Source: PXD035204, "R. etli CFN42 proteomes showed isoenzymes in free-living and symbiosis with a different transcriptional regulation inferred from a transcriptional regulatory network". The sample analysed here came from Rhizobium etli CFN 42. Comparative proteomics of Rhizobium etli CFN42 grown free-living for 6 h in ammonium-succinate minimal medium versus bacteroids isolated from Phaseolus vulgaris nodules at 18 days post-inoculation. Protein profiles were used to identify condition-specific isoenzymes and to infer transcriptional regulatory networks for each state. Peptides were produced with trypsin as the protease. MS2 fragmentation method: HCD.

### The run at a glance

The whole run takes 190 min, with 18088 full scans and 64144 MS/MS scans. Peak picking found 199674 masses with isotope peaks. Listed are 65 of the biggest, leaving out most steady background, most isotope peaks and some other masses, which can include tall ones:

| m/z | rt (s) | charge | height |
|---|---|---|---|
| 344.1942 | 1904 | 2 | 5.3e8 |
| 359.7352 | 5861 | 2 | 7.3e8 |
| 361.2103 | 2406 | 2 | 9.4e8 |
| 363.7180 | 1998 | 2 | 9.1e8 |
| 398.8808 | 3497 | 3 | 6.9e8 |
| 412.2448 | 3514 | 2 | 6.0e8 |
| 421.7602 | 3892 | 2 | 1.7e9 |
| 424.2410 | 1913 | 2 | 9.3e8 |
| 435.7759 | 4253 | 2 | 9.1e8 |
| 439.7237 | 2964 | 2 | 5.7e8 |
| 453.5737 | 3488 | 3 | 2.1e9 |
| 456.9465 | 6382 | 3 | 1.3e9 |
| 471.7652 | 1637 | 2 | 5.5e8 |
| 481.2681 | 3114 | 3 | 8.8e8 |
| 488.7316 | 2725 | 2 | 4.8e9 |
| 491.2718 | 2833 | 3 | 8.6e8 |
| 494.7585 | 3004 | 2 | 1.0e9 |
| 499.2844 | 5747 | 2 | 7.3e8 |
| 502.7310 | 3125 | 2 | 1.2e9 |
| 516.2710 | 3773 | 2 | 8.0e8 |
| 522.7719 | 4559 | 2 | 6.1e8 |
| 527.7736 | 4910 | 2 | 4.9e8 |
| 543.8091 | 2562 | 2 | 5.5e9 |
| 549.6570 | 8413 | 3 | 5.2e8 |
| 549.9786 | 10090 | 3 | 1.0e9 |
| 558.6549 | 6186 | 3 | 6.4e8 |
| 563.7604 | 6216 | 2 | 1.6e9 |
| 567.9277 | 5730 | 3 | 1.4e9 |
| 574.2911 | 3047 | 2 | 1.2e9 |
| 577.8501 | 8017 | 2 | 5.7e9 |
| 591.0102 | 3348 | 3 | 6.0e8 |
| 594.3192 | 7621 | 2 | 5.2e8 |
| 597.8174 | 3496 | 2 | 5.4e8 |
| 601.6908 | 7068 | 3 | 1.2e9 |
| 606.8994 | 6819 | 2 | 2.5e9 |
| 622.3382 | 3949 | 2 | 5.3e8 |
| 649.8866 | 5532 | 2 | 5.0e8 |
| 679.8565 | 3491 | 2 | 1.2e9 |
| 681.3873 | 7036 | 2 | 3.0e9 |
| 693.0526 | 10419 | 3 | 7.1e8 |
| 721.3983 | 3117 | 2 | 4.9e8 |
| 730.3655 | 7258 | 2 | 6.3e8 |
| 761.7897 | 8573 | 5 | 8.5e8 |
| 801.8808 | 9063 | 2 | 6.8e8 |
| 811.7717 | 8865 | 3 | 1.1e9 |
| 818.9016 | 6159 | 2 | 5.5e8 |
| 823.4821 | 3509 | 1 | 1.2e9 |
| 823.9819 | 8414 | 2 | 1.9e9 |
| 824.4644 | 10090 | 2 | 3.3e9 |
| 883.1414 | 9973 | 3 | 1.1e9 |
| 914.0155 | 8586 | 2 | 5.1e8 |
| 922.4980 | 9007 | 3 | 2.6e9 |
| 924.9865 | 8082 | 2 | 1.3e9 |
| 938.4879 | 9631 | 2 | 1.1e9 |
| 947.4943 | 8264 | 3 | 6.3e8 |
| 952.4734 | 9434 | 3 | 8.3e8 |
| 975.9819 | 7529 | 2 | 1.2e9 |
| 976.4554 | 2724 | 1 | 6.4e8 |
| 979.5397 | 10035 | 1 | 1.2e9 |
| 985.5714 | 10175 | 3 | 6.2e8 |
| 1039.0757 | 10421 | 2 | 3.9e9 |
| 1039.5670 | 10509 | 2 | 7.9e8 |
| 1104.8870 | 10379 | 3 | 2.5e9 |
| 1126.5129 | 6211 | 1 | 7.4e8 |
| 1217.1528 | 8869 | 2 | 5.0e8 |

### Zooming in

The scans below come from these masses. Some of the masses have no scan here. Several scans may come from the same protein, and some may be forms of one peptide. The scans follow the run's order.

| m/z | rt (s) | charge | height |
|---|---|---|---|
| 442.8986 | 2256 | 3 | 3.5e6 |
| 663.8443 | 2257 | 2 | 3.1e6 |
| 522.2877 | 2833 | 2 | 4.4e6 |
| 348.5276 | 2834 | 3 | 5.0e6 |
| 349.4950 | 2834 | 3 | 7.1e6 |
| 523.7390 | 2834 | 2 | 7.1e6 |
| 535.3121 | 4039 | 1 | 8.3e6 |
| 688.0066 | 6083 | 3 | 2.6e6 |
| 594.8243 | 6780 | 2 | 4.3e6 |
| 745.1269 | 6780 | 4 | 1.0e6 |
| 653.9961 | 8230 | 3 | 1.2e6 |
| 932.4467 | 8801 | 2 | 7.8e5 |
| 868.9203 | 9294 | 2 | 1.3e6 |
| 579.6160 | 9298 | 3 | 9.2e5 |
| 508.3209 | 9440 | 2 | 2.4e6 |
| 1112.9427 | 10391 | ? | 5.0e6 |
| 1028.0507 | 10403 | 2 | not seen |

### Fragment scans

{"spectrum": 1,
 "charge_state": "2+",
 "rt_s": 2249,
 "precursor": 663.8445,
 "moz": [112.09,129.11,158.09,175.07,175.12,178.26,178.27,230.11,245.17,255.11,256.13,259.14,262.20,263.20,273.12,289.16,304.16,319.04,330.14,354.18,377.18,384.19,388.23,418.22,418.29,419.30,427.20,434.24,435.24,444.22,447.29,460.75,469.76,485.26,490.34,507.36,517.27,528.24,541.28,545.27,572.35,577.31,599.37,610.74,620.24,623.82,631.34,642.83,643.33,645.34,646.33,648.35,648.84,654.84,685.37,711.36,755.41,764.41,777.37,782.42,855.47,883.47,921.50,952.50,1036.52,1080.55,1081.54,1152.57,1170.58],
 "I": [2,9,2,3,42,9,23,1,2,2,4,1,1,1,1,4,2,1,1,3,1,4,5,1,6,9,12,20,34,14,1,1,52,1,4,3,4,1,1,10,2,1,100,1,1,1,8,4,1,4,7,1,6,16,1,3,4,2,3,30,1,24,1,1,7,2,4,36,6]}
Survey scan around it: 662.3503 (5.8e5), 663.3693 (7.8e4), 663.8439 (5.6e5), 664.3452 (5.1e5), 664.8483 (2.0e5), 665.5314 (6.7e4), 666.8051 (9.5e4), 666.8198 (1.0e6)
Assigned peaks:
m/z 175.12: y1+ +R
m/z 444.22: y4+ +PGD
m/z 685.37: y6+ +LQ
m/z 782.42: y7+ +P
m/z 469.76: y8++ +R
m/z 175.07: b2+ +SS
m/z 545.27: b5+ +VDR
m/z 755.41: b7+ +PL
m/z 883.47: b8+ +Q
m/z 1152.57: b11+ +PGD
m/z 158.09: y1-NH3+
m/z 273.12: y2-NH3+
m/z 330.14: y3-NH3+
m/z 427.20: y4-NH3+
m/z 764.41: y7-H2O+
m/z 921.50: y8-NH3+
m/z 1036.52: y9-NH3+
m/z 256.13: b3-H2O+
m/z 528.24: b5-NH3+
m/z 517.27: a5+
m/z 855.47: a8+
m/z 654.84: precursor-H2O++
m/z 112.09: Imm-R-NH3
Assignment: SSVDRPLQPGDR (very strong)
Source protein: Hypothetical conserved protein (RHE_PF00557, Q2JY91)

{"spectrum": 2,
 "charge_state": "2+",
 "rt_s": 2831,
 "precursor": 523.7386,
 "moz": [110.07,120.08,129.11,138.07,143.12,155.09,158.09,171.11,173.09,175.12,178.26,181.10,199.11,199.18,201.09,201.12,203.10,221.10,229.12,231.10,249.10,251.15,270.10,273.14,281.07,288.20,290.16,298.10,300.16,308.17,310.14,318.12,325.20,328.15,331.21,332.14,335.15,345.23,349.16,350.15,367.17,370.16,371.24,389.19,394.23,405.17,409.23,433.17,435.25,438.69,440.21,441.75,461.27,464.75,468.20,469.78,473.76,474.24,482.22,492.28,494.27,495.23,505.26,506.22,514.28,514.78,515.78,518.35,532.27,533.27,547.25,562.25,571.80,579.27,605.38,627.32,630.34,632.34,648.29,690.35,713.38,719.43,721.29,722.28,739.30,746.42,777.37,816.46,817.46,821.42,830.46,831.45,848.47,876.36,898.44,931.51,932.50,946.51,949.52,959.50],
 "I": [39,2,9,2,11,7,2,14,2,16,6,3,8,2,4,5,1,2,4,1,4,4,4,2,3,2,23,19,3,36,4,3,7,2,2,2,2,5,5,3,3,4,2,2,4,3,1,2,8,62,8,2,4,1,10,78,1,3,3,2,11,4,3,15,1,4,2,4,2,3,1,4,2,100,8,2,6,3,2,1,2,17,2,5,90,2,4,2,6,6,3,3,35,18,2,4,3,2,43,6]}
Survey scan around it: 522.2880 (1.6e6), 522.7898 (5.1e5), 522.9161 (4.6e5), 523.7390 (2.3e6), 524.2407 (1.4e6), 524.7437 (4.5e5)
Assigned peaks:
m/z 175.12: y1+ +R
m/z 335.15: y2+ +C(+57.02)
m/z 482.22: y3+ +F
m/z 579.27: y4+ +P
m/z 739.30: y5+ +C(+57.02)
m/z 370.16: y5++
m/z 876.36: y6+ +H
m/z 438.69: y6++
m/z 495.23: y7++ +L
m/z 171.11: b2+ +GL
m/z 308.17: b3+ +H
m/z 468.20: b4+ +C(+57.02)
m/z 158.09: y1-NH3+
m/z 318.12: y2-NH3+
m/z 562.25: y4-NH3+
m/z 722.28: y5-NH3+
m/z 290.16: b3-H2O+
m/z 547.25: b5-H2O+
m/z 143.12: a2+
m/z 440.21: a4+
m/z 251.15: int(LH)
m/z 270.10: int(HC(+57.02)-CO)
m/z 298.10: int(HC(+57.02))
m/z 110.07: Imm-H
m/z 120.08: Imm-F
Assignment: GLHC(+57.02)PFC(+57.02)R (very strong)
Source protein: Hypothetical conserved protein (RHE_PF00557, Q2JY91)

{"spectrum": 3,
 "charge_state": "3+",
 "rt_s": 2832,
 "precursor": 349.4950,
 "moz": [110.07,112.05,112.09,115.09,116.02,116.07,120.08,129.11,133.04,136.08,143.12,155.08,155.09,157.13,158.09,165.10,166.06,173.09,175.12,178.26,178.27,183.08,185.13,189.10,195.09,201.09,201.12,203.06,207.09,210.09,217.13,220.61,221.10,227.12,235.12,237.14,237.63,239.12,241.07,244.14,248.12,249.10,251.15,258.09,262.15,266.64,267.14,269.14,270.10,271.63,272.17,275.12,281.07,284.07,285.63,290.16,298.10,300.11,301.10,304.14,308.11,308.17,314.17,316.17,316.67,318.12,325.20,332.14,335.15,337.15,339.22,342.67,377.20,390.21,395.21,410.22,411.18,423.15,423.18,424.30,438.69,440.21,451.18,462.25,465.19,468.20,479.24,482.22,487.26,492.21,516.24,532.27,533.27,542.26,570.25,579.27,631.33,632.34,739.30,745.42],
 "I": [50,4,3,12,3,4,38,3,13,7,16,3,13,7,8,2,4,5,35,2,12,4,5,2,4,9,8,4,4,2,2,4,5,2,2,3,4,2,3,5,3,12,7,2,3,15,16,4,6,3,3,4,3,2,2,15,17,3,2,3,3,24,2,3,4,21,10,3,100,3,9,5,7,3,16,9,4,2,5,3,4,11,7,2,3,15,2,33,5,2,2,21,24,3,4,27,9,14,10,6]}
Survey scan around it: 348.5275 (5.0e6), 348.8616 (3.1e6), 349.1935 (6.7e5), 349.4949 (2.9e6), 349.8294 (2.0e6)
Same neutral mass as scan 2, at another charge and at about the same time. Shared peaks include that scan's b3+, b4+, y1+, y2+, y3+, y4+, y5+ and y6++.
Assigned peaks:
m/z 175.12: y1+ +R
m/z 335.15: y2+ +C(+57.02)
m/z 482.22: y3+ +F
m/z 579.27: y4+ +P
m/z 739.30: y5+ +C(+57.02)
m/z 438.69: y6++ +H
m/z 308.17: b3+ +GLH
m/z 468.20: b4+ +C(+57.02)
m/z 158.09: y1-NH3+
m/z 318.12: y2-NH3+
m/z 465.19: y3-NH3+
m/z 290.16: b3-H2O+
m/z 143.12: a2+
m/z 440.21: a4+
m/z 251.15: int(LH)
m/z 258.09: int(C(+57.02)P)
m/z 270.10: int(HC(+57.02)-CO)
m/z 298.10: int(HC(+57.02))
m/z 308.11: int(FC(+57.02))
m/z 411.18: int(LHC(+57.02))
m/z 110.07: Imm-H
m/z 112.09: Imm-R-NH3
m/z 120.08: Imm-F
m/z 133.04: Imm-C(cam)
Assignment: GLHC(+57.02)PFC(+57.02)R (very strong)
Source protein: Hypothetical conserved protein (RHE_PF00557, Q2JY91)

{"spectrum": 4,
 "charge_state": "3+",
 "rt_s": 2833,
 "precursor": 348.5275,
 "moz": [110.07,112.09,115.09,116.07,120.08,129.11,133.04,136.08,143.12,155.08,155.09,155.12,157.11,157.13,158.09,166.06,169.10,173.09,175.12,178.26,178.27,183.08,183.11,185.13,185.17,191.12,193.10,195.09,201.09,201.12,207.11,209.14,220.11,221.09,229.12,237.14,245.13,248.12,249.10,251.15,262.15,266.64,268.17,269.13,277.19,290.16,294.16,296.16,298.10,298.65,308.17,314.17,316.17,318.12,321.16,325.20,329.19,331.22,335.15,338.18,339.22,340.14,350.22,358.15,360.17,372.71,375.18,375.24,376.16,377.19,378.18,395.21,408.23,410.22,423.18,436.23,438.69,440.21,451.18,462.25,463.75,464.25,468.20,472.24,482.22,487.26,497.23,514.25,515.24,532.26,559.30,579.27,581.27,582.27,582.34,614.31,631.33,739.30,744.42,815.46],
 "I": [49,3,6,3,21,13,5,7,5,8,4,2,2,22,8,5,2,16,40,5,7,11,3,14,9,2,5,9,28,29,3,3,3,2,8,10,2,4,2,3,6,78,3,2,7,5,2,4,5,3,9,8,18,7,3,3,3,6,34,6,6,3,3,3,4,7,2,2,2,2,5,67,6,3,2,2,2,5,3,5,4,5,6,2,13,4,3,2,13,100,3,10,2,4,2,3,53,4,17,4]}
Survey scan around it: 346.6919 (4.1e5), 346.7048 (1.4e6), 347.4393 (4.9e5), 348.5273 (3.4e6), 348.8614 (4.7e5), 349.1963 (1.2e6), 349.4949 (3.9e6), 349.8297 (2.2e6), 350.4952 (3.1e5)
Assigned peaks:
m/z 175.12: y1+ +R
m/z 338.18: y2+ +Y
m/z 395.21: y3+ +G
m/z 532.26: y4+ +H
m/z 266.64: y4++
m/z 631.33: y5+ +V
m/z 316.17: y5++
m/z 744.42: y6+ +L
m/z 372.71: y6++
m/z 815.46: y7+ +A
m/z 408.23: y7++
m/z 229.12: b2+ +VE
m/z 157.11: y1-H2O+
m/z 158.09: y1-NH3+
m/z 321.16: y2-NH3+
m/z 377.19: y3-H2O+
m/z 378.18: y3-NH3+
m/z 514.25: y4-H2O+
m/z 515.24: y4-NH3+
m/z 614.31: y5-NH3+
m/z 463.75: y8-H2O++
m/z 201.12: a2+
m/z 157.13: int(AL-CO)
m/z 173.09: int(EA-CO)
m/z 183.08: int(EA-H2O)
m/z 185.13: int(AL)
m/z 193.10: int(GY-CO)
m/z 195.09: int(HG)
m/z 201.09: int(EA)
m/z 209.14: int(VH-CO)
m/z 221.09: int(GY)
m/z 237.14: int(VH)
m/z 294.16: int(VHG)
m/z 296.16: int(EAL-H2O)
m/z 314.17: int(EAL)
m/z 350.22: int(LVH)
m/z 358.15: int(HGY)
m/z 110.07: Imm-H
m/z 112.09: Imm-R-NH3
m/z 136.08: Imm-Y
m/z 464.25: y8-H2O++ M+1
Assignment: VEALVHGYR (very strong)
Source protein: glutathione-specific gamma-glutamylcyclotransferase (chaC, Q2K3N2)
Apparently also in the isolation window: GLHC(+57.02)PFC(+57.02)R [z=3] - b3+ 308.17, y2+ 335.15, b4+ 468.20, y3+ 482.22, y4+ 579.27, y5+ 739.30

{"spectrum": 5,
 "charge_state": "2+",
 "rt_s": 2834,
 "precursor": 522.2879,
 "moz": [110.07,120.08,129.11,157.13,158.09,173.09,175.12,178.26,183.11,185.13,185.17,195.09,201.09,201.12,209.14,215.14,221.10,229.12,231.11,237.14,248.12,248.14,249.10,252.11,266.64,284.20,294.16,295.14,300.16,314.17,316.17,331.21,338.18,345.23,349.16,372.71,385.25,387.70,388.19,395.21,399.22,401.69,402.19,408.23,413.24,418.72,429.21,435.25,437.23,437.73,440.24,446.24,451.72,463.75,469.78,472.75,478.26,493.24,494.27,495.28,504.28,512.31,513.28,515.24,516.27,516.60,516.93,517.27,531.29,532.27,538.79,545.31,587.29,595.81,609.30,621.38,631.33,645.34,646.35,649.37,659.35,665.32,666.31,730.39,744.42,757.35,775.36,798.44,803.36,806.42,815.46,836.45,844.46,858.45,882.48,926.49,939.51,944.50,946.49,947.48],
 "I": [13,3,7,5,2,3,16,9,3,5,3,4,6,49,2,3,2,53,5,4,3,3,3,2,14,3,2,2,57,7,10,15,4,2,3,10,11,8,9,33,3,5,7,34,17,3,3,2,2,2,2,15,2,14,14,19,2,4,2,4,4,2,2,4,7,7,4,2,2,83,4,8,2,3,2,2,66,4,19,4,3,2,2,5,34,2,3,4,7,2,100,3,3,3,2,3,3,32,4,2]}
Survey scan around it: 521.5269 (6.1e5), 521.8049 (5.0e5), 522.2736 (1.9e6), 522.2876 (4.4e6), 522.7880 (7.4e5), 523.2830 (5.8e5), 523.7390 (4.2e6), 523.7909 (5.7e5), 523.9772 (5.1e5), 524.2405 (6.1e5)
Same neutral mass as scan 4, at another charge and at about the same time. The peaks in common include scan 4's y4+, y4++, y5+, y5++, y6+, y6++, y7+ and y7++.
Assigned peaks:
m/z 175.12: y1+ +R
m/z 338.18: y2+ +Y
m/z 395.21: y3+ +G
m/z 532.27: y4+ +H
m/z 266.64: y4++
m/z 631.33: y5+ +V
m/z 316.17: y5++
m/z 744.42: y6+ +L
m/z 372.71: y6++
m/z 815.46: y7+ +A
m/z 408.23: y7++
m/z 944.50: y8+ +E
m/z 472.75: y8++
m/z 229.12: b2+ +VE
m/z 300.16: b3+ +A
m/z 413.24: b4+ +L
m/z 512.31: b5+ +V
m/z 649.37: b6+ +H
m/z 158.09: y1-NH3+
m/z 515.24: y4-NH3+
m/z 798.44: y7-NH3+
m/z 926.49: y8-H2O+
m/z 463.75: y8-H2O++
m/z 201.12: a2+
m/z 385.25: a4+
m/z 621.38: a6+
m/z 513.28: precursor-H2O++
m/z 157.13: int(AL-CO)
m/z 173.09: int(EA-CO)
m/z 185.13: int(AL)
m/z 195.09: int(HG)
m/z 201.09: int(EA)
m/z 209.14: int(VH-CO)
m/z 237.14: int(VH)
m/z 284.20: int(ALV)
m/z 294.16: int(VHG)
m/z 314.17: int(EAL)
m/z 110.07: Imm-H
Assignment: VEALVHGYR (very strong)
Source protein: glutathione-specific gamma-glutamylcyclotransferase (chaC, Q2K3N2)

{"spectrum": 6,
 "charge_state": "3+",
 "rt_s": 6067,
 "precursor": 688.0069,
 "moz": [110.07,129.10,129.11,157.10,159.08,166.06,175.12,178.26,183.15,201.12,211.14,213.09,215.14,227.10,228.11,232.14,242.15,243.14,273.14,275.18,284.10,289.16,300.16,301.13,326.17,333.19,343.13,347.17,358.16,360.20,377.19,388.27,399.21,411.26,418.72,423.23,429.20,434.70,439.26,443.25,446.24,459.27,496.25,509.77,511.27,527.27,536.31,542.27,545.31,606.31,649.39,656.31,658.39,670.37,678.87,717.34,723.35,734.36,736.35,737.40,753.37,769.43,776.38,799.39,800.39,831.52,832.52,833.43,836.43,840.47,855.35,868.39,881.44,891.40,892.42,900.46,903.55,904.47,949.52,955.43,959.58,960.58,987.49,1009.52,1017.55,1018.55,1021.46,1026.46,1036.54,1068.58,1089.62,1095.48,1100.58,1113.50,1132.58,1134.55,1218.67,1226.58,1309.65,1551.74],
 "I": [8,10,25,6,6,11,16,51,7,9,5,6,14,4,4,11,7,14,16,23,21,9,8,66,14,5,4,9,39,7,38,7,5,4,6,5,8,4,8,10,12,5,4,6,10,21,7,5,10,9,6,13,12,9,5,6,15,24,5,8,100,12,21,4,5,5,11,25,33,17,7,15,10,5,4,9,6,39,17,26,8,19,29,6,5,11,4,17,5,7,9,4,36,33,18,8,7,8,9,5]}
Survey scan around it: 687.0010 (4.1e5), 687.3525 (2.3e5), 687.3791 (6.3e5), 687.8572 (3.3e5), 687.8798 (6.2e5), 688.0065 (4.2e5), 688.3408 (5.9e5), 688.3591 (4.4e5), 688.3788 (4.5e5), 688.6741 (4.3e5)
Assigned peaks:
m/z 175.12: y1+ +R
m/z 399.21: y3+ +SH
m/z 527.27: y5+ +GA
m/z 656.31: y6+ +E
m/z 753.37: y7+ +P
m/z 377.19: y7++
m/z 868.39: y8+ +D
m/z 434.70: y8++
m/z 955.43: y9+ +S
m/z 1026.46: y10+ +A
m/z 1113.50: y11+ +S
m/z 1226.58: y12+ +L
m/z 1551.74: y15+ +PDL
m/z 776.38: y15++
m/z 881.44: y17++ +PL
m/z 301.13: b2+ +YH
m/z 511.27: b4+ +PL
m/z 723.35: b6+ +PD
m/z 836.43: b7+ +L
m/z 418.72: b7++
m/z 949.52: b8+ +L
m/z 1036.54: b9+ +S
m/z 1309.65: b12+ +ASD
m/z 1095.48: y11-H2O+
m/z 1018.55: b9-H2O+
m/z 509.77: b9-H2O++
m/z 273.14: a2+
m/z 159.08: int(SA)
m/z 183.15: int(PL-CO)
m/z 201.12: int(LS)
m/z 211.14: int(PL)
m/z 213.09: int(PD)
m/z 227.10: int(PE)
m/z 326.17: int(LPD)
m/z 423.23: int(PLPD)
m/z 439.26: int(LPDL)
m/z 536.31: int(PLPDL)
m/z 649.39: int(PLPDLL)
m/z 110.07: Imm-H
Assignment: YHPLPDLLSASDPEGASHR (very strong)
Source protein: Hypothetical conserved protein (RHE_PF00557, Q2JY91)

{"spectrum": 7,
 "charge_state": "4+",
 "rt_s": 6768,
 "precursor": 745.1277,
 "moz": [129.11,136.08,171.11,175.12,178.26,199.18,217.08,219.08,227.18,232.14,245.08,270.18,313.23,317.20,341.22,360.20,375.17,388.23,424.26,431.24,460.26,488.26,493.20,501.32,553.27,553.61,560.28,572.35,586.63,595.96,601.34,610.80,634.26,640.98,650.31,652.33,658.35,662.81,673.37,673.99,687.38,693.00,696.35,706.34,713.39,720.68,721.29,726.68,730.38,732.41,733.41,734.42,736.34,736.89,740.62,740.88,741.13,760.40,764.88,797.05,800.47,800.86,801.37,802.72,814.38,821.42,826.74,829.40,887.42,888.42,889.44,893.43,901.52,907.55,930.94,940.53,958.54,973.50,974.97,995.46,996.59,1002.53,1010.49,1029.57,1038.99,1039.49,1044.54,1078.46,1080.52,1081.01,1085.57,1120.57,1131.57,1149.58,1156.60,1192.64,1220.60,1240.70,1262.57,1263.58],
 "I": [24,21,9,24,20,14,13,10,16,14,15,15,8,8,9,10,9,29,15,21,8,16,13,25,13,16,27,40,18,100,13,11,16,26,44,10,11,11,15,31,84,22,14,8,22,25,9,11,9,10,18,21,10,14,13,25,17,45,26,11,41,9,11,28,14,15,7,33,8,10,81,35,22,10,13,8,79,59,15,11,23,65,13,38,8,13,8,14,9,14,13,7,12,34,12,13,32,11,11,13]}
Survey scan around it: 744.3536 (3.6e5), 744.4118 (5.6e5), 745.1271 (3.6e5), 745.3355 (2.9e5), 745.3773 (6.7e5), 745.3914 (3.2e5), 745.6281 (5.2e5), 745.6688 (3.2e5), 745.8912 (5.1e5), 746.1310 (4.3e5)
Assigned peaks:
m/z 175.12: y1+ +R
m/z 317.20: y3+ +AA
m/z 388.23: y4+ +A
m/z 501.32: y5+ +L
m/z 572.35: y6+ +A
m/z 687.38: y7+ +D
m/z 800.47: y8+ +L
m/z 901.52: y9+ +T
m/z 958.54: y10+ +G
m/z 1029.57: y11+ +A
m/z 1192.64: y12+ +Y
m/z 658.35: b6+
m/z 821.42: b7+ +Y
m/z 1120.57: b10+ +IAD
m/z 696.35: b12++ +RD
m/z 764.88: b13++ +H
m/z 829.40: b14++ +E
m/z 553.27: b14+++
m/z 893.43: b15++ +Q
m/z 595.96: b15+++
m/z 974.97: b16++ +Y
m/z 650.31: b16+++
m/z 1010.49: b17++ +A
m/z 673.99: b17+++
m/z 1038.99: b18++ +G
m/z 693.00: b18+++
m/z 726.68: b19+++ +T
m/z 802.72: b21+++ +LD
m/z 940.53: y10-H2O+
m/z 1080.52: b19-H2O++
m/z 1081.01: b19-NH3++
m/z 740.62: precursor-H2O++++
m/z 740.88: precursor-NH3++++
m/z 136.08: Imm-Y
m/z 553.61: b14+++ M+1
m/z 741.13: precursor-NH3++++ M+1
m/z 1039.49: b18++ M+1
Assignment: RTEAVTYIADRDHEQYAGTLDALAAAR (very strong)
Source protein: glutathione-specific gamma-glutamylcyclotransferase (chaC, Q2K3N2)
Apparently also in the isolation window: IGVAM(+15.99)IESLEAQGR [z=2] - b2+ 171.11, y2+ 232.14, b3+ 270.18, b4+ 341.22, y3+ 360.20, y4+ 431.24, b5+ 488.26, y5+ 560.28, b6+ 601.34, y6+ 673.37, b7+ 730.38, y7+ 760.40, y8+ 889.44, y9+ 1002.53, y11+ 1220.60

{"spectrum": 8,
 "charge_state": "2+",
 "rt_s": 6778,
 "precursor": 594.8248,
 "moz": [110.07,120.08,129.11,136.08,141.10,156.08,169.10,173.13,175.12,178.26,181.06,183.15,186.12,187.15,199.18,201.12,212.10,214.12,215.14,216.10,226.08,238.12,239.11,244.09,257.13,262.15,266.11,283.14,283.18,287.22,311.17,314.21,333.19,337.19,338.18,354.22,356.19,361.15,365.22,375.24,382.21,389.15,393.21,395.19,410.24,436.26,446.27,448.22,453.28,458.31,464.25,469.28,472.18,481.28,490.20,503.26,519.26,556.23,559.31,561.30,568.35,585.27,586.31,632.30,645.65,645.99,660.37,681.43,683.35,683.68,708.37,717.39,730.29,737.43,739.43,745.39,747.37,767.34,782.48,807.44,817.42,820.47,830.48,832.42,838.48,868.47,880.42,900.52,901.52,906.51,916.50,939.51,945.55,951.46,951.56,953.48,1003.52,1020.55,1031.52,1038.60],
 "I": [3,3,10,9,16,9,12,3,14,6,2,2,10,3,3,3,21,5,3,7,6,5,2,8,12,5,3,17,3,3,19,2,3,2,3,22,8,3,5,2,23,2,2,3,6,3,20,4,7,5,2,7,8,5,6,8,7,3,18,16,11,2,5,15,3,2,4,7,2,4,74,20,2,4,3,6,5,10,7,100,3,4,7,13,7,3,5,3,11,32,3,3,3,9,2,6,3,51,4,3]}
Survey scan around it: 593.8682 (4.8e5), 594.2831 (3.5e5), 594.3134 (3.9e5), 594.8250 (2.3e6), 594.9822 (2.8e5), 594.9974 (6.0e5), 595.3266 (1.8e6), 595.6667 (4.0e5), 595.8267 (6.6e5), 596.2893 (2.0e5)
Assigned peaks:
m/z 175.12: y1+ +R
m/z 262.15: y2+ +S
m/z 375.24: y3+ +I
m/z 446.27: y4+ +A
m/z 561.30: y5+ +D
m/z 708.37: y6+ +F
m/z 807.44: y7+ +V
m/z 906.51: y8+ +V
m/z 1020.55: y9+ +N
m/z 559.31: y10++ +P
m/z 169.10: b2+ +AP
m/z 283.14: b3+ +N
m/z 382.21: b4+ +V
m/z 481.28: b5+ +V
m/z 1003.52: y9-NH3+
m/z 266.11: b3-NH3+
m/z 464.25: b5-NH3+
m/z 141.10: a2+
m/z 354.22: a4+
m/z 453.28: a5+
m/z 586.31: precursor-NH3++
m/z 173.13: int(IS-CO)
m/z 186.12: int(NV-CO)
m/z 201.12: int(IS)
m/z 212.10: int(PN)
m/z 214.12: int(NV)
m/z 311.17: int(PNV)
m/z 410.24: int(PNVV)
m/z 120.08: Imm-F
Assignment: APNVVFDAISR (very strong)
Source protein: Hypothetical conserved protein (RHE_PF00557, Q2JY91)

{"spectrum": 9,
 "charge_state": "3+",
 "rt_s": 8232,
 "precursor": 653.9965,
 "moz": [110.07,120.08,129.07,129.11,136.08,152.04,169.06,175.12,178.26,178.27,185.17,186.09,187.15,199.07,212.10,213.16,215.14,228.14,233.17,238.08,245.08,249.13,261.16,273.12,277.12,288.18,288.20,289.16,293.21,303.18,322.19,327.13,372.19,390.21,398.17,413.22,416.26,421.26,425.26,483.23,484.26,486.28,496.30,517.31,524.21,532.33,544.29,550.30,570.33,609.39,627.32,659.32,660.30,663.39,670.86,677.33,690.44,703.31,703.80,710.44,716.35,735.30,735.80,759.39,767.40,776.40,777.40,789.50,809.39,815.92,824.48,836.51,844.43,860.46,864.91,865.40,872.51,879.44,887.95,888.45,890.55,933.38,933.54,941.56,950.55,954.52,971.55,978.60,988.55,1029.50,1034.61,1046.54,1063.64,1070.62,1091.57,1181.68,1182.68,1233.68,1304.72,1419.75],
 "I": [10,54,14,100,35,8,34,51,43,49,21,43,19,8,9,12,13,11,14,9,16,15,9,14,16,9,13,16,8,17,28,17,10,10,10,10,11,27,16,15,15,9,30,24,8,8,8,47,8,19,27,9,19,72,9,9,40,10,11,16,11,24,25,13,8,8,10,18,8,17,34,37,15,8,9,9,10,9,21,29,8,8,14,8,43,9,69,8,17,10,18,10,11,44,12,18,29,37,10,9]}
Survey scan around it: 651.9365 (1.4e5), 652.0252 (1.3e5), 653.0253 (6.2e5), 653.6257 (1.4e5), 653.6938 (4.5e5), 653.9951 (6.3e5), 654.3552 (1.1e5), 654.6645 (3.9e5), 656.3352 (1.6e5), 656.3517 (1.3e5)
Assigned peaks:
m/z 175.12: y1+ +R
m/z 288.20: y2+ +L
m/z 425.26: y3+ +H
m/z 496.30: y4+ +A
m/z 609.39: y5+ +L
m/z 710.44: y6+ +T
m/z 824.48: y7+ +N
m/z 971.55: y8+ +F
m/z 486.28: y8++
m/z 1070.62: y9+ +V
m/z 1233.68: y10+ +Y
m/z 1304.72: y11+ +A
m/z 1419.75: y12+ +D
m/z 767.40: y13++ +N
m/z 815.92: y14++ +P
m/z 844.43: y15++ +G
m/z 887.95: y16++ +S
m/z 186.09: b2+ +GQ
m/z 273.12: b3+ +S
m/z 954.52: y8-NH3+
m/z 879.44: y16-NH3++
m/z 169.06: b2-NH3+
m/z 524.21: b6-NH3+
m/z 322.19: int(LAH)
m/z 327.13: int(PND)
m/z 398.17: int(PNDA)
m/z 660.30: int(PNDAYV)
m/z 110.07: Imm-H
m/z 120.08: Imm-F
m/z 136.08: Imm-Y
m/z 888.45: y16++ M+1
Assignment: GQSGPNDAYVFNTLAHLR (very strong)
Source protein: glutathione-specific gamma-glutamylcyclotransferase (chaC, Q2K3N2)

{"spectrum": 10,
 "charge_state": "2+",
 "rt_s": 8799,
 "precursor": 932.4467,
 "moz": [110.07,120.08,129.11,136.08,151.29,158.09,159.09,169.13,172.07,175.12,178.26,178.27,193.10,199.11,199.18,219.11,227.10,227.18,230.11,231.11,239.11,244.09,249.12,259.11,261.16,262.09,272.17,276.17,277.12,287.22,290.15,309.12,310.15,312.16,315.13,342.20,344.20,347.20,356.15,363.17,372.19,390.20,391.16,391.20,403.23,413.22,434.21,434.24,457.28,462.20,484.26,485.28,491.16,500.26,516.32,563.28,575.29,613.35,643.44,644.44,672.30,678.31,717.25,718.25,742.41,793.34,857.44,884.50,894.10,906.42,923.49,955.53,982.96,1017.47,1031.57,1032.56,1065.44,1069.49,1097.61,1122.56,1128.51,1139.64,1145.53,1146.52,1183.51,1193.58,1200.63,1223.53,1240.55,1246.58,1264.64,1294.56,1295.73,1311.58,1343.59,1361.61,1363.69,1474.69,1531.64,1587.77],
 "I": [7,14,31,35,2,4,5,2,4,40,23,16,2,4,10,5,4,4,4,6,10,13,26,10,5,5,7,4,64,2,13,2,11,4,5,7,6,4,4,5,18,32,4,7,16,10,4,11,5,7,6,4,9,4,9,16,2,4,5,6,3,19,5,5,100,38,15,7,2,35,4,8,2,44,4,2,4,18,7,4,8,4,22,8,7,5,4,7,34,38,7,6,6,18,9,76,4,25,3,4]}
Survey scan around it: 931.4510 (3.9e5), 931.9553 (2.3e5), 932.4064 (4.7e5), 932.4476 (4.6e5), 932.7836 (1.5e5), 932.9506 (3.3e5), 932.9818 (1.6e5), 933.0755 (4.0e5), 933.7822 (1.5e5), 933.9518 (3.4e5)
Assigned peaks:
m/z 175.12: y1+ +R
m/z 290.15: y2+ +D
m/z 403.23: y3+ +I
m/z 516.32: y4+ +I
m/z 742.41: y6+ +PE
m/z 857.44: y7+ +D
m/z 1017.47: y8+ +C(+57.02)
m/z 1145.53: y9+ +Q
m/z 1246.58: y10+ +T
m/z 1361.61: y11+ +D
m/z 1474.69: y12+ +I
m/z 1587.77: y13+ +L
m/z 277.12: b2+ +EF
m/z 390.20: b3+ +L
m/z 158.09: y1-NH3+
m/z 1128.51: y9-NH3+
m/z 1343.59: y11-H2O+
m/z 672.30: y11-H2O++
m/z 259.11: b2-H2O+
m/z 372.19: b3-H2O+
m/z 485.28: b4-H2O+
m/z 249.12: a2+
m/z 199.11: int(PE-CO)
m/z 199.18: int(LI-CO)
m/z 227.10: int(PE)
m/z 227.18: int(LI)
m/z 230.11: int(TQ)
m/z 261.16: int(FL)
m/z 342.20: int(LID)
m/z 120.08: Imm-F
Assignment: EFLIDTQC(+57.02)DPEIIDR (very strong)
Source protein: Hypothetical conserved protein (RHE_CH00240, Q2K8N8)

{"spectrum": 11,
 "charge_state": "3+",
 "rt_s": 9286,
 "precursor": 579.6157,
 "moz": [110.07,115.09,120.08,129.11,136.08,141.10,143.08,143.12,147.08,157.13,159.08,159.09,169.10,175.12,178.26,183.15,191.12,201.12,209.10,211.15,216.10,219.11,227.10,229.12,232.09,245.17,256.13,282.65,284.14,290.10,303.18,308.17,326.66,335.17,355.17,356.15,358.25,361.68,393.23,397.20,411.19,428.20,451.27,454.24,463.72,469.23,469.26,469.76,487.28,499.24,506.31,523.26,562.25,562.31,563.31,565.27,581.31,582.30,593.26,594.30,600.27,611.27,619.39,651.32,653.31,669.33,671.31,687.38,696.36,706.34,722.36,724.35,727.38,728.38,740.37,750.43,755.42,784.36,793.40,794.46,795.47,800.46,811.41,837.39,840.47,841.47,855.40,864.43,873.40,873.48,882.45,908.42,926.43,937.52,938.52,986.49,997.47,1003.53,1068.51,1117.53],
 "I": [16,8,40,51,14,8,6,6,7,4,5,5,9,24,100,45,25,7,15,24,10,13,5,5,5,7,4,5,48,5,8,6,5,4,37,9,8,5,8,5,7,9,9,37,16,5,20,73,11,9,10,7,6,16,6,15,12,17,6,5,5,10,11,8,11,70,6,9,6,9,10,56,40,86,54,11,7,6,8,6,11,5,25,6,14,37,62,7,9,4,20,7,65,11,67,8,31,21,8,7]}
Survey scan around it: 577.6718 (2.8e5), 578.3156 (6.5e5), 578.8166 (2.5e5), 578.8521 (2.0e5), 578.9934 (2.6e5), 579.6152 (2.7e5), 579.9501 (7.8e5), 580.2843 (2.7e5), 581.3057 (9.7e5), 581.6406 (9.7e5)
Assigned peaks:
m/z 147.08: y1+ +Q
m/z 284.14: y2+ +H
m/z 355.17: y3+ +A
m/z 454.24: y4+ +V
m/z 582.30: y5+ +Q
m/z 669.33: y6+ +S
m/z 335.17: y6++
m/z 740.37: y7+ +A
m/z 811.41: y8+ +A
m/z 882.45: y9+ +A
m/z 169.10: b2+ +AP
m/z 256.13: b3+ +S
m/z 611.27: b6+ +PEE
m/z 724.35: b7+ +L
m/z 855.40: b8+ +M
m/z 926.43: b9+ +A
m/z 997.47: b10+ +A
m/z 1068.51: b11+ +A
m/z 219.11: y4-NH3++
m/z 565.27: y5-NH3+
m/z 651.32: y6-H2O+
m/z 326.66: y6-NH3++
m/z 722.36: y7-H2O+
m/z 361.68: y7-H2O++
m/z 793.40: y8-H2O+
m/z 397.20: y8-H2O++
m/z 864.43: y9-H2O+
m/z 593.26: b6-H2O+
m/z 706.34: b7-H2O+
m/z 837.39: b8-H2O+
m/z 908.42: b9-H2O+
m/z 141.10: a2+
m/z 696.36: a7+
m/z 308.17: int(VAH)
m/z 356.15: int(PEE)
m/z 411.19: int(PSPE)
m/z 469.23: int(PEEL)
m/z 600.27: int(PEELM)
m/z 653.31: int(PSPEEL)
m/z 671.31: int(PEELMA)
m/z 110.07: Imm-H
Assignment: APSPEELMAAASQVAHQ (very strong)
Source protein: Hypothetical conserved protein (RHE_PF00557, Q2JY91)
Apparently also in the isolation window: FAPLFELYR [z=2] - y1+ 175.12, y3+ 451.27, y5+ 727.38, y6+ 840.47, y7+ 937.52

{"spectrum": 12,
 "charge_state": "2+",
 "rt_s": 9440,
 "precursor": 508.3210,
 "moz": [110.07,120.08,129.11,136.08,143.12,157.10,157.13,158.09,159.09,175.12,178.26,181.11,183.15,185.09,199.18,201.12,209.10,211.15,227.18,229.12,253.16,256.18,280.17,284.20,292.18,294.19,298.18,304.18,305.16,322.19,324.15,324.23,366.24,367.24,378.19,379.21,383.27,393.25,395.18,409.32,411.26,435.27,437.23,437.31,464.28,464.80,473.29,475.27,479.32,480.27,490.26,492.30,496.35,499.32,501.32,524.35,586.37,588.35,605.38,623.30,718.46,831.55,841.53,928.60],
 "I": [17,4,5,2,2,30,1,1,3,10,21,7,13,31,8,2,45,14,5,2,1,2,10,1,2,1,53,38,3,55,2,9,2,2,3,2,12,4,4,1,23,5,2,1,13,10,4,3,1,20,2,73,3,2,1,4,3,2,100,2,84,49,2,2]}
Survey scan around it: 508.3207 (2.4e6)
Assigned peaks:
m/z 175.12: y1+ +R
m/z 322.19: y2+ +F
m/z 435.27: y3+ +L
m/z 492.30: y4+ +G
m/z 605.38: y5+ +I
m/z 718.46: y6+ +L
m/z 831.55: y7+ +L
m/z 928.60: y8+ +P
m/z 464.80: y8++
m/z 185.09: b2+ +SP
m/z 298.18: b3+ +L
m/z 411.26: b4+ +L
m/z 524.35: b5+ +I
m/z 841.53: b8+ +GLF
m/z 158.09: y1-NH3+
m/z 304.18: y2-H2O+
m/z 305.16: y2-NH3+
m/z 475.27: y4-NH3+
m/z 588.35: y5-NH3+
m/z 280.17: b3-H2O+
m/z 393.25: b4-H2O+
m/z 157.10: a2+
m/z 383.27: a4+
m/z 496.35: a5+
m/z 499.32: precursor-H2O++
m/z 183.15: int(PL-CO)
m/z 199.18: int(LL-CO)
m/z 211.15: int(PL)
m/z 227.18: int(LL)
m/z 284.20: int(LIG)
m/z 324.23: int(PLL)
m/z 437.31: int(PLLI)
m/z 120.08: Imm-F
Assignment: SPLLIGLFR (very strong)
Source protein: Hypothetical conserved protein (RHE_PF00557, Q2JY91)

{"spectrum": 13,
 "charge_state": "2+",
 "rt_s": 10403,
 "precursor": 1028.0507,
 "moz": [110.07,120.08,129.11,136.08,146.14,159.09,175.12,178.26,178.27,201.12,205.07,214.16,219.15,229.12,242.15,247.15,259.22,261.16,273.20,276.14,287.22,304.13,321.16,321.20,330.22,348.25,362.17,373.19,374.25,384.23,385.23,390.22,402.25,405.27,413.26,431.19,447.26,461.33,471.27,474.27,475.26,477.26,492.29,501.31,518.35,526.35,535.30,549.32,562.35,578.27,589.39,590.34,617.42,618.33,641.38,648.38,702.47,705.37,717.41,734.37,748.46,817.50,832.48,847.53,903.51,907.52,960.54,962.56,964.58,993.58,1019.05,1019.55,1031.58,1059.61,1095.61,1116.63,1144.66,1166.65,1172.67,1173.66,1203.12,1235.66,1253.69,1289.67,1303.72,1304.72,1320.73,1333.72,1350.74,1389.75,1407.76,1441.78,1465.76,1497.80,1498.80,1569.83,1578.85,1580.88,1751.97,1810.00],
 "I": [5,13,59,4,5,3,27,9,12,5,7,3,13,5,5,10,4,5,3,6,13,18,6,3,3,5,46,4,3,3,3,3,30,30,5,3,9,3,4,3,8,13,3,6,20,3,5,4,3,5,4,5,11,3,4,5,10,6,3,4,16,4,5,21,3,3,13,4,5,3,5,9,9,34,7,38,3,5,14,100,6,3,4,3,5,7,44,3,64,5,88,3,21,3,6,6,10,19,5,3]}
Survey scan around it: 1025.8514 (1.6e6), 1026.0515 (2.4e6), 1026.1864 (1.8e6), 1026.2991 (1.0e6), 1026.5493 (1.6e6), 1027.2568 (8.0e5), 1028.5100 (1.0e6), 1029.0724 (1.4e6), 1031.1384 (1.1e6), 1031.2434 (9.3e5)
Assigned peaks: no assignments
Assignment: no reliable match

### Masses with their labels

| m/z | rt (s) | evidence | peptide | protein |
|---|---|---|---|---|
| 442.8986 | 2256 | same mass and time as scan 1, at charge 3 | SSVDRPLQPGDR | Hypothetical conserved protein (Q2JY91) |
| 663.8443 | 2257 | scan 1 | SSVDRPLQPGDR | Hypothetical conserved protein (Q2JY91) |
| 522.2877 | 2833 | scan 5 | VEALVHGYR | chaC |
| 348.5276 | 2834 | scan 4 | VEALVHGYR | chaC |
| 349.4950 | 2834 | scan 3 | GLHC(+57.02)PFC(+57.02)R | Hypothetical conserved protein (Q2JY91) |
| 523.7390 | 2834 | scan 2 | GLHC(+57.02)PFC(+57.02)R | Hypothetical conserved protein (Q2JY91) |
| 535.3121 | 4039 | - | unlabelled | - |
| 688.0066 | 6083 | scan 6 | YHPLPDLLSASDPEGASHR | Hypothetical conserved protein (Q2JY91) |
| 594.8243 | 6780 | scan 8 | APNVVFDAISR | Hypothetical conserved protein (Q2JY91) |
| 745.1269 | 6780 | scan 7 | RTEAVTYIADRDHEQYAGTLDALAAAR | chaC |
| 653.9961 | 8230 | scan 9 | GQSGPNDAYVFNTLAHLR | chaC |
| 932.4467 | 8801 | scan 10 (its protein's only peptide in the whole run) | EFLIDTQC(+57.02)DPEIIDR | Hypothetical conserved protein (Q2K8N8) (rests on one peptide) |
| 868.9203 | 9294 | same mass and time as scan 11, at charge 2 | APSPEELMAAASQVAHQ | Hypothetical conserved protein (Q2JY91) |
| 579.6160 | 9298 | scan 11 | APSPEELMAAASQVAHQ | Hypothetical conserved protein (Q2JY91) |
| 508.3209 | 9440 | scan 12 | SPLLIGLFR | Hypothetical conserved protein (Q2JY91) |
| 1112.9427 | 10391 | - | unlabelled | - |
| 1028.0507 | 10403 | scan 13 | unlabelled | - |

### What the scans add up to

- Scans 1, 2, 3, 6, 8, 11 and 12: 6 peptides of Hypothetical conserved protein (RHE_PF00557, Q2JY91). These scans cover residues 4-26, 39-55, 92-110 and 211-227 of its 227 residues.
- Scans 4, 5, 7 and 9: 3 peptides of glutathione-specific gamma-glutamylcyclotransferase (chaC, Q2K3N2). These scans cover residues 37-45, 117-143 and 150-167 of its 189 residues.